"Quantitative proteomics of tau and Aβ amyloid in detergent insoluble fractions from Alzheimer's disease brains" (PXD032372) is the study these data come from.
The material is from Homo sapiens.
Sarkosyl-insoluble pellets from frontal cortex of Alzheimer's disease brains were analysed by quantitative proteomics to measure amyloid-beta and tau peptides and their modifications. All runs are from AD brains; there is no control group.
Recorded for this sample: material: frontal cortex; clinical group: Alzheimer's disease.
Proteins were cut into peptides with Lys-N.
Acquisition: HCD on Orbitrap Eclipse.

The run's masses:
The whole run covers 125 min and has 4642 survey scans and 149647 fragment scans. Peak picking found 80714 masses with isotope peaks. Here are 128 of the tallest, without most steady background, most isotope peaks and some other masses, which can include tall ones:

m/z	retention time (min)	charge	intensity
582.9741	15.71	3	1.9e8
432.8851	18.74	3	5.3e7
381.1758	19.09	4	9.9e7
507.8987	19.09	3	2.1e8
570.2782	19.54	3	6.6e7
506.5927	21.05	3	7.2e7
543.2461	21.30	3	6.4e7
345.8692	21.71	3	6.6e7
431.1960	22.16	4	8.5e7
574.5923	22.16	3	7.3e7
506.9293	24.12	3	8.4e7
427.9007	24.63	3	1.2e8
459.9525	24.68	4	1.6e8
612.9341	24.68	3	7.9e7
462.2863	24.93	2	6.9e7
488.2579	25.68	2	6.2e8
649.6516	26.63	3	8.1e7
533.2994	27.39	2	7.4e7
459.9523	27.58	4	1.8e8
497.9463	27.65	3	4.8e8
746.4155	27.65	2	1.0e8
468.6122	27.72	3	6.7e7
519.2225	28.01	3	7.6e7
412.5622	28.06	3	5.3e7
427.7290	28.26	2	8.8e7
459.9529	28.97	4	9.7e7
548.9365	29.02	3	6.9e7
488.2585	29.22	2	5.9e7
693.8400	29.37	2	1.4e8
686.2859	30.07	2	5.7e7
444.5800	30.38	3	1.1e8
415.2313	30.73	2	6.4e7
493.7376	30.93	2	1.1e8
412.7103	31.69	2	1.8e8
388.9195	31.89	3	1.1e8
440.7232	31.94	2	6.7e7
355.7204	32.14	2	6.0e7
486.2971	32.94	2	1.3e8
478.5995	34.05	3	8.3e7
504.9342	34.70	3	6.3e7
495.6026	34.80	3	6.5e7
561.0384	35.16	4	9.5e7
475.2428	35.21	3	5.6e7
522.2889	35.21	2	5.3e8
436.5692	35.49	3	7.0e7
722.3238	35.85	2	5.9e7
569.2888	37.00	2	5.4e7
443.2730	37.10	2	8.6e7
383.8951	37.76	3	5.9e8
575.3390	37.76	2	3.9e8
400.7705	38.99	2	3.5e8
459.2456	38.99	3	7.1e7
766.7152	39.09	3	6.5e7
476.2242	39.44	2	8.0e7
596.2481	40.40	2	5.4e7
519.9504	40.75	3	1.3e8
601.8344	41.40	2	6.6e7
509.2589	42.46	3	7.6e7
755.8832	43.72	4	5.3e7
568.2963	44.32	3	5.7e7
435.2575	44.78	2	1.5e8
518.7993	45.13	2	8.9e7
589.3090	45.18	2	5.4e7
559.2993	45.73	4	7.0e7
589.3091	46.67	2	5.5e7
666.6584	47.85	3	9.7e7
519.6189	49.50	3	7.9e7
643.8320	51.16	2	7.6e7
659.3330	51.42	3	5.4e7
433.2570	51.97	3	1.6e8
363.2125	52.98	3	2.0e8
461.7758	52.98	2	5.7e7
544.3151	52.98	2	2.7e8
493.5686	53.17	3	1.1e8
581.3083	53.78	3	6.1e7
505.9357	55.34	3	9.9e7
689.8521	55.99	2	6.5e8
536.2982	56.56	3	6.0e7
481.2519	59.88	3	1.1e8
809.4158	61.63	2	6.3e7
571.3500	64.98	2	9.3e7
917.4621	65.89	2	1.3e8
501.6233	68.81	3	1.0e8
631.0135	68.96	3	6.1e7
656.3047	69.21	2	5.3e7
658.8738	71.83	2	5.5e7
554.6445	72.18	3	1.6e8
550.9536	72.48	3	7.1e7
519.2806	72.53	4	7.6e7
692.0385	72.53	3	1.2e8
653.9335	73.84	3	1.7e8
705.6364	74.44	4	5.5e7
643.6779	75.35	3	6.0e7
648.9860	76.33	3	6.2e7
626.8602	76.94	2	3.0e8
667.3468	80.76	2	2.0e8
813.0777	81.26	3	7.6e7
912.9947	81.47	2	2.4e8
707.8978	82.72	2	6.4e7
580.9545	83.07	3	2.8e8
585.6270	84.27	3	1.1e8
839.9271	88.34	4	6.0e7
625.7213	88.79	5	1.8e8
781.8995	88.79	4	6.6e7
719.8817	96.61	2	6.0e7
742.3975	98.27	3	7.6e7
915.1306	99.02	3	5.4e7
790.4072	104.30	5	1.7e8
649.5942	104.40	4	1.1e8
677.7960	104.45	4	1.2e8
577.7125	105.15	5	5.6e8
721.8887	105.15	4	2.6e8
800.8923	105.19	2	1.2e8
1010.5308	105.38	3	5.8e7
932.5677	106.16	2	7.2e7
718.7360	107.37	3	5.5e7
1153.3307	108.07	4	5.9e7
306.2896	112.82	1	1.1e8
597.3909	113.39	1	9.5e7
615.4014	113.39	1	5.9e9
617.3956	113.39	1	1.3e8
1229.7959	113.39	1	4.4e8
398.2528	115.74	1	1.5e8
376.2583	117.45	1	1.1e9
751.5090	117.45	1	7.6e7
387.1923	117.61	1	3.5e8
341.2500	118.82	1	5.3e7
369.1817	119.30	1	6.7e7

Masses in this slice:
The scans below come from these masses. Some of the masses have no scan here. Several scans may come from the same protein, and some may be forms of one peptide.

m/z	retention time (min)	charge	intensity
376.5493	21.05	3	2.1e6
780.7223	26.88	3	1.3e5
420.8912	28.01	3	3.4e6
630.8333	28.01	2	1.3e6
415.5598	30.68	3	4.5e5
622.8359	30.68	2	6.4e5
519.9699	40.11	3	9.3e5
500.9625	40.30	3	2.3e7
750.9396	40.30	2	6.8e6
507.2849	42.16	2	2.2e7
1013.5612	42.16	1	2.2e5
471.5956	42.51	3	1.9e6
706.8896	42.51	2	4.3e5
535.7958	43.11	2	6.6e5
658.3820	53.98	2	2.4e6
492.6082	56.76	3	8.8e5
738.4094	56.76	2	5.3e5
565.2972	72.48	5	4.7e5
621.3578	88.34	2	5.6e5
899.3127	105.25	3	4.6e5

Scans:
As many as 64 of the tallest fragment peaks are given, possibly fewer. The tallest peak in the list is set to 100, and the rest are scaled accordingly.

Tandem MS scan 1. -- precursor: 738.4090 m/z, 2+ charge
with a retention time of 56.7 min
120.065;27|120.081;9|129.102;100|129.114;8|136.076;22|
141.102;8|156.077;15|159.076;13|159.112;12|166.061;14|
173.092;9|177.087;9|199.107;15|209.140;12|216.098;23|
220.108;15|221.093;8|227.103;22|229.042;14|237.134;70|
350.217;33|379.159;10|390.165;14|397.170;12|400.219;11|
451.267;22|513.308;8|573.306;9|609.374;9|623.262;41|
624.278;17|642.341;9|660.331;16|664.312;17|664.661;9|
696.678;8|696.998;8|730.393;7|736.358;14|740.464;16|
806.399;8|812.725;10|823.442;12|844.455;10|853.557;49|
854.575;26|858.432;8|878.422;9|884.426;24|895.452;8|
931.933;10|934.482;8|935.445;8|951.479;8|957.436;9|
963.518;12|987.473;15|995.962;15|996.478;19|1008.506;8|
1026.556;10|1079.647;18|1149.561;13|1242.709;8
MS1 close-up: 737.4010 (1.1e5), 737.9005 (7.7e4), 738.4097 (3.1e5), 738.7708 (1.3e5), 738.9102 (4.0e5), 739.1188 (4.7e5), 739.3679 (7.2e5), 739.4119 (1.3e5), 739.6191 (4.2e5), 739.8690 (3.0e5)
Fragment ions:
120.065 → y1 +T
177.087 → y2 +G
397.170 → y4 +YG
623.262 → y6 +PE
736.358 → y7 +L
400.219 → b4
740.464 → b7 +KVL
853.557 → b8 +L
1079.647 → b10 +PE
1242.709 → b11 +Y
159.076 → y2-H2O
216.098 → y3-H2O
379.159 → y4-H2O
609.374 → b6-H2O
390.165 → internal-PEY
136.076 → imm(Y)
Top candidate: KVGDKVLLPEYGGT
Match confidence: 0.99
Protein: 10 kDa heat shock protein, mitochondrial (HSPE1, P61604)

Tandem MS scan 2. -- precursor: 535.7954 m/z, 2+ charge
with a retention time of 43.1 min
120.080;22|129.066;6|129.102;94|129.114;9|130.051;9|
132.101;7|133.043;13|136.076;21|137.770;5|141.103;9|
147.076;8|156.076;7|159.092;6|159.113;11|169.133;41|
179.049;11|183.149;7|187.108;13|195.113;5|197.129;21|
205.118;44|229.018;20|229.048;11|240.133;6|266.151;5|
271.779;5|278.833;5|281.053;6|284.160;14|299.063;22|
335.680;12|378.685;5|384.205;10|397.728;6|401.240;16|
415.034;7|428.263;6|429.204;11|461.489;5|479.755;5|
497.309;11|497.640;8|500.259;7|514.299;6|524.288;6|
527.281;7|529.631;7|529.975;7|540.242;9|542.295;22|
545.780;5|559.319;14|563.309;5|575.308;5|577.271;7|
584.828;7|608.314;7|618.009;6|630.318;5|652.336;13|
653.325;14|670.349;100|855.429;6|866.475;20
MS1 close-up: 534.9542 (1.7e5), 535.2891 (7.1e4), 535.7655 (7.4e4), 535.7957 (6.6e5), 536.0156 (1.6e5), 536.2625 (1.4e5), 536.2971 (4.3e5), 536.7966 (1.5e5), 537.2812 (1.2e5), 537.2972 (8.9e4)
Fragment ions:
205.118 → y2 +SV
401.240 → y4 +PV
429.204 → b5
542.295 → b6 +I
670.349 → b7 +Q
335.680 → b7²⁺
384.205 → b8²⁺ +P
866.475 → b9 +V
187.108 → y2-H2O
524.288 → b6-H2O
652.336 → b7-H2O
653.325 → b7-NH3
514.299 → a6
527.281 → precursor-NH3²⁺
266.151 → internal-PVS-H2O
284.160 → internal-PVS
Top candidate: GKGGEIQPVSV
Match confidence: 0.65
Lower-ranked matches: KGGE[Carbamidomethyl]IQPVSV (prob. 0.25); none of these (prob. 0.10)

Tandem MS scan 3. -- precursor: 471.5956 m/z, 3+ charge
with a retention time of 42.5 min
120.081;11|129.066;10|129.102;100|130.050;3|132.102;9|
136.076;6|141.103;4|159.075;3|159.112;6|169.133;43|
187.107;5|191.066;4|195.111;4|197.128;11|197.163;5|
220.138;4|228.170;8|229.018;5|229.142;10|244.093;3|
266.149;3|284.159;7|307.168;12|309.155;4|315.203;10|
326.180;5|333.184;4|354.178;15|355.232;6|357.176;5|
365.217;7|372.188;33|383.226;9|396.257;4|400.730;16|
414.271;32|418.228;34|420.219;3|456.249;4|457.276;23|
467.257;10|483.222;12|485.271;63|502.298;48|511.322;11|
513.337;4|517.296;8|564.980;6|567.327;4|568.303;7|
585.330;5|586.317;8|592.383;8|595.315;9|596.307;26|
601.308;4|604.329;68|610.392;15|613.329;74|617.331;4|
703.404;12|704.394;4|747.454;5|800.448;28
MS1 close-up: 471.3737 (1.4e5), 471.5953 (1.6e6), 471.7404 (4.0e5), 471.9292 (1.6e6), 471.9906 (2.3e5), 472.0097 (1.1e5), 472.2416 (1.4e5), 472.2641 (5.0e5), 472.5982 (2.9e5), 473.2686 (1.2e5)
Fragment ions:
191.066 → y2 +GD
418.228 → y4 +KV
517.296 → y5 +V
604.329 → y6 +S
703.404 → y7 +V
800.448 → y8 +P
400.730 → y8²⁺
372.188 → b4
485.271 → b5 +I
613.329 → b6 +Q
307.168 → b6²⁺
586.317 → y6-H2O
456.249 → y9-NH3²⁺
354.178 → b4-H2O
467.257 → b5-H2O
595.315 → b6-H2O
596.307 → b6-NH3
457.276 → a5
159.112 → internal-VS-CO
169.133 → internal-PV-CO
187.107 → internal-VS
197.128 → internal-PV
228.170 → internal-VK
244.093 → internal-GGE
266.149 → internal-PVS-H2O
284.159 → internal-PVS
315.203 → internal-SVK
357.176 → internal-GGEI
383.226 → internal-PVSV
414.271 → internal-VSVK
511.322 → internal-PVSVK
610.392 → internal-PVSVKV
Top candidate: KGGEIQPVSVKVGD
Match confidence: 0.99
Protein: 10 kDa heat shock protein, mitochondrial (HSPE1, P61604)

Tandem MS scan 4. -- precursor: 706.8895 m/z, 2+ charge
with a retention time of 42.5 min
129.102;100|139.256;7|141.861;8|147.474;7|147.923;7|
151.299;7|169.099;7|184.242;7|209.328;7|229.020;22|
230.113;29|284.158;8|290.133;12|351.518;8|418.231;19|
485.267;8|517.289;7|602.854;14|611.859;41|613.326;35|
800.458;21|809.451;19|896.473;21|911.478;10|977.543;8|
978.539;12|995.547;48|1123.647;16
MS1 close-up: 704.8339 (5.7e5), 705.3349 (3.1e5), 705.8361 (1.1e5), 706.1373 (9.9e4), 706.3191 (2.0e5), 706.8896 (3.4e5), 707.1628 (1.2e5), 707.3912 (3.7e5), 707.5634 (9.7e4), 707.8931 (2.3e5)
Same neutral mass as scan 3, in a different charge state and at about the same time. Recurring here: scan 3's b5, b6, y4, y5 and y8.
Fragment ions:
290.133 → y3 +VGD
418.231 → y4 +K
517.289 → y5 +V
800.458 → y8 +PVS
485.267 → b5
613.326 → b6 +Q
809.451 → b8 +PV
896.473 → b9 +S
995.547 → b10 +V
1123.647 → b11 +K
611.859 → b12²⁺ +V
911.478 → y9-NH3
169.099 → b2-NH3
977.543 → b10-H2O
978.539 → b10-NH3
602.854 → b12-H2O²⁺
284.158 → internal-PVS
Top candidate: KGGEIQPVSVKVGD
Match confidence: 0.99
Protein: 10 kDa heat shock protein, mitochondrial (HSPE1, P61604)

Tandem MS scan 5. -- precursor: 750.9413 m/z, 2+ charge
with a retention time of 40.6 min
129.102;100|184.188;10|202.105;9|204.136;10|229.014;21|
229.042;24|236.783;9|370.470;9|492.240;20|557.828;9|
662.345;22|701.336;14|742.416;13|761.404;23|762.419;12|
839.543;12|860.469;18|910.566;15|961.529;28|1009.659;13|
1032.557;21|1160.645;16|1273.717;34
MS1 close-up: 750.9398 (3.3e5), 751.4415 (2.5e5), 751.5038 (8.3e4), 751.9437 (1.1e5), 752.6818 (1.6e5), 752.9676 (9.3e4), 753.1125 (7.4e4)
Fragment ions:
204.136 → y2 +KG
492.240 → y6
662.345 → y8 +AV
761.404 → y9 +V
860.469 → y10 +V
961.529 → y11 +T
1032.557 → y12 +A
1160.645 → y13 +Q
1273.717 → y14 +L
839.543 → b8
910.566 → b9 +A
1009.659 → b10 +V
742.416 → precursor-NH3²⁺
Top candidate: KVLQATVVAVGSGSKG
Match confidence: 0.99
Protein: 10 kDa heat shock protein, mitochondrial (HSPE1, P61604)

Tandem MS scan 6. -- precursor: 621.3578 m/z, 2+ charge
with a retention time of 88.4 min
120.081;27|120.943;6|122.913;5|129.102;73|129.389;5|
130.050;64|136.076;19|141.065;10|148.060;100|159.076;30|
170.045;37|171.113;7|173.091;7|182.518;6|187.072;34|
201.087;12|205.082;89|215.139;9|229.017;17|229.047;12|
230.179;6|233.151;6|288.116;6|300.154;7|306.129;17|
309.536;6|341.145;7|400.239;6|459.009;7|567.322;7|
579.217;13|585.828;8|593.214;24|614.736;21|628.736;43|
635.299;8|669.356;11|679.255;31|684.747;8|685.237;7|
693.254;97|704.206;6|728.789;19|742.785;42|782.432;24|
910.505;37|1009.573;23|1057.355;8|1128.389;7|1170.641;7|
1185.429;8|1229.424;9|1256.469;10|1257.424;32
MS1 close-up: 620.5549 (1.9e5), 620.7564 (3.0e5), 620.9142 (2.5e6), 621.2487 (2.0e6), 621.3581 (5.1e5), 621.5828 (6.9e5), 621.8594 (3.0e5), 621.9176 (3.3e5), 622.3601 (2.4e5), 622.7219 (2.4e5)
Fragment ions:
233.151 → y2 +LT
669.356 → b7
782.432 → b8 +L
910.505 → b9 +Q
1009.573 → b10 +V
215.139 → y2-H2O
Top candidate: KSPGADLLQVLT
Match confidence: 0.90
Protein: Triokinase/FMN cyclase (TKFC, Q3LXA3)

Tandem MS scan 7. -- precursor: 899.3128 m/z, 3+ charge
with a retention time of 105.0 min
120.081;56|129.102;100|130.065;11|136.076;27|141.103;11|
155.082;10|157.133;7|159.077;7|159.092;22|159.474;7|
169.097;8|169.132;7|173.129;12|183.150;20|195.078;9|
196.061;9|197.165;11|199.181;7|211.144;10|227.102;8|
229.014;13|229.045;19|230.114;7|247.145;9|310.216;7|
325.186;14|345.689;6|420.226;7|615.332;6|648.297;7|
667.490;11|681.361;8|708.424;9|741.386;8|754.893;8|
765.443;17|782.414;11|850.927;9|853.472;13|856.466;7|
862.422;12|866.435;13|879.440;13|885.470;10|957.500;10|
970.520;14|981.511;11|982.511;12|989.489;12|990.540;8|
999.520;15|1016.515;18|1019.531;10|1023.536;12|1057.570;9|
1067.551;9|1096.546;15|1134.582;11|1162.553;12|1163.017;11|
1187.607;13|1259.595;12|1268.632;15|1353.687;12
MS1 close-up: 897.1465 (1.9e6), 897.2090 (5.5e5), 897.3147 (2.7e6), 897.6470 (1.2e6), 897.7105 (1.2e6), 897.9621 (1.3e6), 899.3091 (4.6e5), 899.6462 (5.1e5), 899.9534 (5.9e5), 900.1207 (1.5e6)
Fragment ions: none made
Top candidate: none found

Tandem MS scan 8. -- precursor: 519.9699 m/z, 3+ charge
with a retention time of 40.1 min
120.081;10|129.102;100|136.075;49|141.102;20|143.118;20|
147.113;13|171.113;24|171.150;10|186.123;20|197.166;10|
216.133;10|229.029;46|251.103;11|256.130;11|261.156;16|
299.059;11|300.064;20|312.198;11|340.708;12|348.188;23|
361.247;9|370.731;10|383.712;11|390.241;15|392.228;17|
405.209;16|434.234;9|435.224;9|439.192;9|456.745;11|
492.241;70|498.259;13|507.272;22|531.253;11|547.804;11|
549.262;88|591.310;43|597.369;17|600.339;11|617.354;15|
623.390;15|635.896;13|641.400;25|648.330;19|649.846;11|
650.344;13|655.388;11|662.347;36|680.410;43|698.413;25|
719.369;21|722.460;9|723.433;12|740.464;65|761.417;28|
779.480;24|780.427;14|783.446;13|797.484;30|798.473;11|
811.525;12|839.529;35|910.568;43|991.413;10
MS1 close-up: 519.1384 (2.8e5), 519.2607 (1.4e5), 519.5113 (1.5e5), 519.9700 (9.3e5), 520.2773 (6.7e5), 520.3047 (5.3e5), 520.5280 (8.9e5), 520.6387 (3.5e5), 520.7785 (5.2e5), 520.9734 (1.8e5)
Against scan 5, the neutral mass is about 57.02 Da heavier. The peaks in common include that scan's b8 and b9. Shifted by that mass: scan 5's y2 to 261.156, y6 to 549.262, y8 to 719.369.
Fragment ions:
261.156 → y2 +K[Carbamidomethyl]G
348.188 → y3 +S
405.209 → y4 +G
492.241 → y5 +S
549.262 → y6 +G
648.330 → y7 +V
719.369 → y8 +A
641.400 → b6
740.464 → b7 +V
839.529 → b8 +V
910.568 → b9 +A
531.253 → y6-H2O
623.390 → b6-H2O
312.198 → b6-H2O²⁺
722.460 → b7-H2O
723.433 → b7-NH3
Top candidate: KVLQATVVAVGSGSK[Carbamidomethyl]G
Match confidence: 0.70
Lower-ranked matches: none of these (prob. 0.30)
Protein: 10 kDa heat shock protein, mitochondrial (HSPE1, P61604), if the peptide is right

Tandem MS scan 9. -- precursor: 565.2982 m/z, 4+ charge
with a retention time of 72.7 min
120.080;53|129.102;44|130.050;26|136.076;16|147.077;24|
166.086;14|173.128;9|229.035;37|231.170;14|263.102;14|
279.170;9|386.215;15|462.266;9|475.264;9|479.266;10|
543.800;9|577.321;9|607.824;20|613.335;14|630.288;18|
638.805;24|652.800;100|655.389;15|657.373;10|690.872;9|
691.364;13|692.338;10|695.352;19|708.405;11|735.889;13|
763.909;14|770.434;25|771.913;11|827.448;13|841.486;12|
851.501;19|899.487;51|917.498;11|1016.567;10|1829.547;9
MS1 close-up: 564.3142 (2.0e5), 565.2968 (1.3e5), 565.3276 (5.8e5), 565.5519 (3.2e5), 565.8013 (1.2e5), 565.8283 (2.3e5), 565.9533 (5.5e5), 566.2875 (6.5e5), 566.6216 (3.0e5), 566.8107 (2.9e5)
Fragment ions:
147.077 → y1 +Q
462.266 → b8²⁺
543.800 → b9²⁺ +Y
607.824 → b10²⁺ +Q
827.448 → b15²⁺
130.050 → y1-NH3
120.080 → imm(F)
136.076 → imm(Y)
Top candidate: KTVRHGFPYQPSALAFDPVQ
Match confidence: 0.90
Protein: Syntaxin-binding protein 5 (STXBP5, Q5T5C0)

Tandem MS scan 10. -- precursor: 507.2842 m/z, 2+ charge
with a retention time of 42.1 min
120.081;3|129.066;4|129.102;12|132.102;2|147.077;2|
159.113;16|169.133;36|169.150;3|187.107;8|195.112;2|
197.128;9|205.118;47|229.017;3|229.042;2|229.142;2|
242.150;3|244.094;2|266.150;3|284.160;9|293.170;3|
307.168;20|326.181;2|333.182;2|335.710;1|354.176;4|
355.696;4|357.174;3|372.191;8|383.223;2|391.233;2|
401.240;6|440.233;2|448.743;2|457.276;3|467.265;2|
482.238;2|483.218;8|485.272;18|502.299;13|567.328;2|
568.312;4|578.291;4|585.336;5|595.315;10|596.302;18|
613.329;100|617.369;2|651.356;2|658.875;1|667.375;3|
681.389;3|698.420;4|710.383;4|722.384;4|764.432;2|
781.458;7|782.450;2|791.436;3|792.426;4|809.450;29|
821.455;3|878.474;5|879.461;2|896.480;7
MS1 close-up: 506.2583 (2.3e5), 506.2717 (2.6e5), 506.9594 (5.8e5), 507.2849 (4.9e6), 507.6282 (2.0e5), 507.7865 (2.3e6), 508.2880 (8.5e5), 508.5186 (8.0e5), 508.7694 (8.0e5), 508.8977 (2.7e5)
Compared with scan 4, this peptide measures about 399.21 Da lighter. Recurring here: scan 4's b5, b6, b8 and b9. Shifted by that mass: scan 4's y8 to 401.240 (y4 here).
Fragment ions:
205.118 → y2 +SV
401.240 → y4 +PV
372.191 → b4
485.272 → b5 +I
613.329 → b6 +Q
307.168 → b6²⁺
710.383 → b7 +P
355.696 → b7²⁺
809.450 → b8 +V
896.480 → b9 +S
448.743 → b9²⁺
187.107 → y2-H2O
383.223 → y4-H2O
354.176 → b4-H2O
467.265 → b5-H2O
595.315 → b6-H2O
596.302 → b6-NH3
791.436 → b8-H2O
792.426 → b8-NH3
878.474 → b9-H2O
879.461 → b9-NH3
440.233 → b9-NH3²⁺
457.276 → a5
585.336 → a6
781.458 → a8
169.133 → internal-PV-CO
197.128 → internal-PV
242.150 → internal-IQ
244.094 → internal-GGE
266.150 → internal-PVS-H2O
284.160 → internal-PVS
357.174 → internal-GGEI
Top candidate: KGGEIQPVSV
Match confidence: 0.99
Protein: 10 kDa heat shock protein, mitochondrial (HSPE1, P61604)

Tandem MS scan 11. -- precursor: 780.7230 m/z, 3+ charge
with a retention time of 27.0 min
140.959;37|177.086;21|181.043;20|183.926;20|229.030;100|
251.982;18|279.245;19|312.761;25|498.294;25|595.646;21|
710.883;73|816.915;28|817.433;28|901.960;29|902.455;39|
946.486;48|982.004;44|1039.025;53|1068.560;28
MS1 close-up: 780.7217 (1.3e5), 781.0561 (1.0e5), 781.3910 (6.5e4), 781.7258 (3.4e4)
Fragment ions:
177.086 → y2 +AS
498.294 → b9²⁺
710.883 → b13²⁺
816.915 → b15²⁺ +PD
946.486 → b18²⁺ +STA
982.004 → b19²⁺ +A
1039.025 → b21²⁺ +GG
901.960 → b17-H2O²⁺
902.455 → b17-NH3²⁺
Top candidate: KRSRVAPAEPQEAPDSTAAGGSAS
Match confidence: 0.90
Protein: Triokinase/FMN cyclase (TKFC, Q3LXA3)

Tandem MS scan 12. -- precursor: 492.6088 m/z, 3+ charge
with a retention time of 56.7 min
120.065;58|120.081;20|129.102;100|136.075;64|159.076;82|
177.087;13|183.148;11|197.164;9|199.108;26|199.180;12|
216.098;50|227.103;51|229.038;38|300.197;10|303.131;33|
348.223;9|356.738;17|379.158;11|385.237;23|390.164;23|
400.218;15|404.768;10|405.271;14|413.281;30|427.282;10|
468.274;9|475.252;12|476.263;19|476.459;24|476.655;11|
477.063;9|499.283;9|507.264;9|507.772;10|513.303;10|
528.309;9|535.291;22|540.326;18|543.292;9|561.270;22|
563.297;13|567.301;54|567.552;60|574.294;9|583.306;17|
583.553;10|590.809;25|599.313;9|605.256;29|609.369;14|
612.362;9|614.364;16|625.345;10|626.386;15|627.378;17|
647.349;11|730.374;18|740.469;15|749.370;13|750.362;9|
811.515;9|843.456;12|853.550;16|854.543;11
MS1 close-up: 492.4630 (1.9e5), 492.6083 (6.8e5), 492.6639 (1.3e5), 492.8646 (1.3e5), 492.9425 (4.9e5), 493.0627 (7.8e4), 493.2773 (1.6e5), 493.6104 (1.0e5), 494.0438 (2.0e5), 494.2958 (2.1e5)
The same neutral mass as scan 1, in a different charge state and at about the same time. The peaks in common include scan 1's b4, b7, b8, y1 and y2.
Fragment ions:
120.065 → y1 +T
177.087 → y2 +G
400.218 → b4
528.309 → b5 +K
627.378 → b6 +V
740.469 → b7 +L
853.550 → b8 +L
427.282 → b8²⁺
540.326 → b10²⁺ +PE
159.076 → y2-H2O
216.098 → y3-H2O
379.158 → y4-H2O
605.256 → y6-H2O
609.369 → b6-H2O
390.164 → internal-PEY
136.075 → imm(Y)
Top candidate: KVGDKVLLPEYGGT
Match confidence: 0.99
Protein: 10 kDa heat shock protein, mitochondrial (HSPE1, P61604)

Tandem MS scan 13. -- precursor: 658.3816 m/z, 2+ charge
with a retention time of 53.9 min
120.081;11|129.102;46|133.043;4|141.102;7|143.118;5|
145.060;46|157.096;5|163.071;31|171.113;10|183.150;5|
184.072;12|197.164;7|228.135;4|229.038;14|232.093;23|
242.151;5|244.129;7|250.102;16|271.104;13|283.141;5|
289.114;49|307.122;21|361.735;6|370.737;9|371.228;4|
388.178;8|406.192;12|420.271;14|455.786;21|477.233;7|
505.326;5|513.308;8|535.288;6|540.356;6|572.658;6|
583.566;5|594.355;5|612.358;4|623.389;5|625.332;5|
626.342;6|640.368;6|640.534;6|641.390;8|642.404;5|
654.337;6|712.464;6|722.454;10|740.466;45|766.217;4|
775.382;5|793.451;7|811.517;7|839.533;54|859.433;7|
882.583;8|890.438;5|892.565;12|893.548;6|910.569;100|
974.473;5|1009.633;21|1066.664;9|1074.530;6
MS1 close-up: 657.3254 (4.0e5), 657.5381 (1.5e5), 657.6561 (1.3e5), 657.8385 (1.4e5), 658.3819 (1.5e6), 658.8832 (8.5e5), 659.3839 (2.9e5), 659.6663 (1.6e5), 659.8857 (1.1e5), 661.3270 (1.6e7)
Compared with scan 5, this peptide measures about 185.12 Da lighter. The peaks in common include scan 5's b8 and b9. Shifted by that mass: scan 5's y6 to 307.122 (y4 here), y8 to 477.233 (y6 here).
Fragment ions:
163.071 → y2 +GS
250.102 → y3 +S
307.122 → y4 +G
406.192 → y5 +V
477.233 → y6 +A
540.356 → b5
641.390 → b6 +T
740.466 → b7 +V
370.737 → b7²⁺
839.533 → b8 +V
420.271 → b8²⁺
910.569 → b9 +A
455.786 → b9²⁺
1009.633 → b10 +V
505.326 → b10²⁺
1066.664 → b11 +G
145.060 → y2-H2O
232.093 → y3-H2O
289.114 → y4-H2O
388.178 → y5-H2O
623.389 → b6-H2O
722.454 → b7-H2O
361.735 → b7-H2O²⁺
892.565 → b9-H2O
893.548 → b9-NH3
129.102 → internal-VG-CO
143.118 → internal-VA-CO
157.096 → internal-VG
171.113 → internal-VA
228.135 → internal-AVG
242.151 → internal-LQ
244.129 → internal-VGS
371.228 → internal-ATVV
Top candidate: KVLQATVVAVGSGS
Match confidence: 0.99
Protein: 10 kDa heat shock protein, mitochondrial (HSPE1, P61604)

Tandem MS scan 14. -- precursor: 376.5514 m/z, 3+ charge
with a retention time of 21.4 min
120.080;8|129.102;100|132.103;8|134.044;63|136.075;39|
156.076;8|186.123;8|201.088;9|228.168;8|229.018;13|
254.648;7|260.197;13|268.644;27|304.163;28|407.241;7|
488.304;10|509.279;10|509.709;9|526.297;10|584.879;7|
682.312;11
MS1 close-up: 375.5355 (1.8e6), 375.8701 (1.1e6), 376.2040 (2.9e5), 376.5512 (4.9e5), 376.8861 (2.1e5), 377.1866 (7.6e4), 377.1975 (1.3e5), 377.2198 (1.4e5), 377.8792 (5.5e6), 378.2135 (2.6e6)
Fragment ions:
132.103 → y1 +L
260.197 → y2 +K
488.304 → y4 +EV
129.102 → b2²⁺ +KK
526.297 → b5 +DPG
254.648 → b5-H2O²⁺
Top candidate: KKDPGNEVKL
Match confidence: 0.95
Protein: Enoyl-CoA delta isomerase 2 (ECI2, O75521)

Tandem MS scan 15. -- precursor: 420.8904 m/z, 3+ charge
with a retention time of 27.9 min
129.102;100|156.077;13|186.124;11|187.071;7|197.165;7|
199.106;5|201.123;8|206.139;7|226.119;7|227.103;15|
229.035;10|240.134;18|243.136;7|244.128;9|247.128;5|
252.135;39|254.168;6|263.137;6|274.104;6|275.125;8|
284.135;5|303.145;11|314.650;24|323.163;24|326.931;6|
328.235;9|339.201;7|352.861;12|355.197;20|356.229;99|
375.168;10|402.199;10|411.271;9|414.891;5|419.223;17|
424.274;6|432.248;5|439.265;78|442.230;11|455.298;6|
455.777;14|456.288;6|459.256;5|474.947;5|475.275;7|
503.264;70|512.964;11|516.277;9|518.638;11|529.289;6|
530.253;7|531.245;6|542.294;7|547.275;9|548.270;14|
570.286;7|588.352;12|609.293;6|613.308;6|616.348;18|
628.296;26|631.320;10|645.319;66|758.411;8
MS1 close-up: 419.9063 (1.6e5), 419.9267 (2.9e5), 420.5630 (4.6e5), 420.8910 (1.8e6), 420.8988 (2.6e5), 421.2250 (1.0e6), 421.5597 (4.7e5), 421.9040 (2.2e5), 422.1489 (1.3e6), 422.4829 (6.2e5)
Fragment ions:
419.223 → y4
548.270 → y5 +E
645.319 → y6 +P
323.163 → y6²⁺
758.411 → y7 +L
186.124 → b2 +KG
356.229 → b4 +GI
503.264 → b5 +M[Oxidation]
252.135 → b5²⁺
616.348 → b6 +L
529.289 → b10²⁺
187.071 → y2-NH3
274.104 → y3-NH3
402.199 → y4-NH3
530.253 → y5-H2O
531.245 → y5-NH3
628.296 → y6-NH3
314.650 → y6-NH3²⁺
226.119 → b3-NH3
339.201 → b4-NH3
439.265 → b5-CH4SO
328.235 → a4
588.352 → a6
414.891 → precursor-H2O³⁺
199.106 → internal-PE-CO
227.103 → internal-PE
355.197 → internal-PEK
375.168 → internal-GGIM[Oxidation]
442.230 → internal-PEKS
570.286 → internal-PEKSQ
Top candidate: KGGIM[Oxidation]LPEKSQG
Match confidence: 0.99
Protein: 10 kDa heat shock protein, mitochondrial (HSPE1, P61604)

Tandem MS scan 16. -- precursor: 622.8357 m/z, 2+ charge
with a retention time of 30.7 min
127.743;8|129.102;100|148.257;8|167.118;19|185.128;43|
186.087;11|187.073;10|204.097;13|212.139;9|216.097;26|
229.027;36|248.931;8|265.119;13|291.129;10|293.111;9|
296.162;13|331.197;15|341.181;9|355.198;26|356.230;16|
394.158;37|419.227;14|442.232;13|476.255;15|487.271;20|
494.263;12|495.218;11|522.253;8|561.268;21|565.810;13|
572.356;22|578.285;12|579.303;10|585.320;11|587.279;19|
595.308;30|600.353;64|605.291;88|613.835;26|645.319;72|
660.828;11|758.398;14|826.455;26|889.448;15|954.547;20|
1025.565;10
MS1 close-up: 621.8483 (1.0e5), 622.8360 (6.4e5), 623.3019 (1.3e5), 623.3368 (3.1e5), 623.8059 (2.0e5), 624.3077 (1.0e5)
Compared with scan 15, the neutral mass is about 15.99 Da lighter. Recurring here: scan 15's b4, y4, y6 and y7. Shifted by that mass: that scan's b5 to 487.271, b6 to 600.353.
Fragment ions:
204.097 → y2 +QG
291.129 → y3 +S
419.227 → y4 +K
645.319 → y6 +PE
758.398 → y7 +L
889.448 → y8 +M
356.230 → b4
487.271 → b5 +M
600.353 → b6 +L
826.455 → b8 +PE
954.547 → b9 +K
585.320 → b11²⁺ +SQ
186.087 → y2-H2O
187.073 → y2-NH3
572.356 → a6
613.835 → precursor-H2O²⁺
355.198 → internal-PEK
442.232 → internal-PEKS
Top candidate: KGGIMLPEKSQG
Match confidence: 0.99
Protein: 10 kDa heat shock protein, mitochondrial (HSPE1, P61604)

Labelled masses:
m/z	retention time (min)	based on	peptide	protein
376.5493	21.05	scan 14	KKDPGNEVKL	ECI2
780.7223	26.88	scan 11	KRSRVAPAEPQEAPDSTAAGGSAS	TKFC
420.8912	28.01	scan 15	KGGIM[Oxidation]LPEKSQG	HSPE1
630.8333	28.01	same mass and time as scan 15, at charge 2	KGGIM[Oxidation]LPEKSQG	HSPE1
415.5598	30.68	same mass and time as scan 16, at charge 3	KGGIMLPEKSQG	HSPE1
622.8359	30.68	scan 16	KGGIMLPEKSQG	HSPE1
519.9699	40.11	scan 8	KVLQATVVAVGSGSK[Carbamidomethyl]G (uncertain)	HSPE1, if the peptide is right
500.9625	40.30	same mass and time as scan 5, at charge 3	KVLQATVVAVGSGSKG	HSPE1
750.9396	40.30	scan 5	KVLQATVVAVGSGSKG	HSPE1
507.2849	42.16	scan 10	KGGEIQPVSV	HSPE1
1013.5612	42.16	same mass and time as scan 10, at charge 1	KGGEIQPVSV	HSPE1
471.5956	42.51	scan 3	KGGEIQPVSVKVGD	HSPE1
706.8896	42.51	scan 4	KGGEIQPVSVKVGD	HSPE1
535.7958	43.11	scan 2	GKGGEIQPVSV (uncertain)	-
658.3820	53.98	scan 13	KVLQATVVAVGSGS	HSPE1
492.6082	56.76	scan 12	KVGDKVLLPEYGGT	HSPE1
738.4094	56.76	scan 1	KVGDKVLLPEYGGT	HSPE1
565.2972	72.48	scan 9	KTVRHGFPYQPSALAFDPVQ	STXBP5
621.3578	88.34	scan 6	KSPGADLLQVLT	TKFC
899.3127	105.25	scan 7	unknown	-

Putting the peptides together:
- Scans 1, 3, 4, 5, 10, 12, 13, 15 and 16: 6 peptides of 10 kDa heat shock protein, mitochondrial (HSPE1, P61604). These scans cover residues 28-79 of its 102 residues. Scan 8 may belong here too.
- Scans 6 and 11: 2 peptides of Triokinase/FMN cyclase (TKFC, Q3LXA3). These scans cover residues 348-371 and 510-521 of its 575 residues.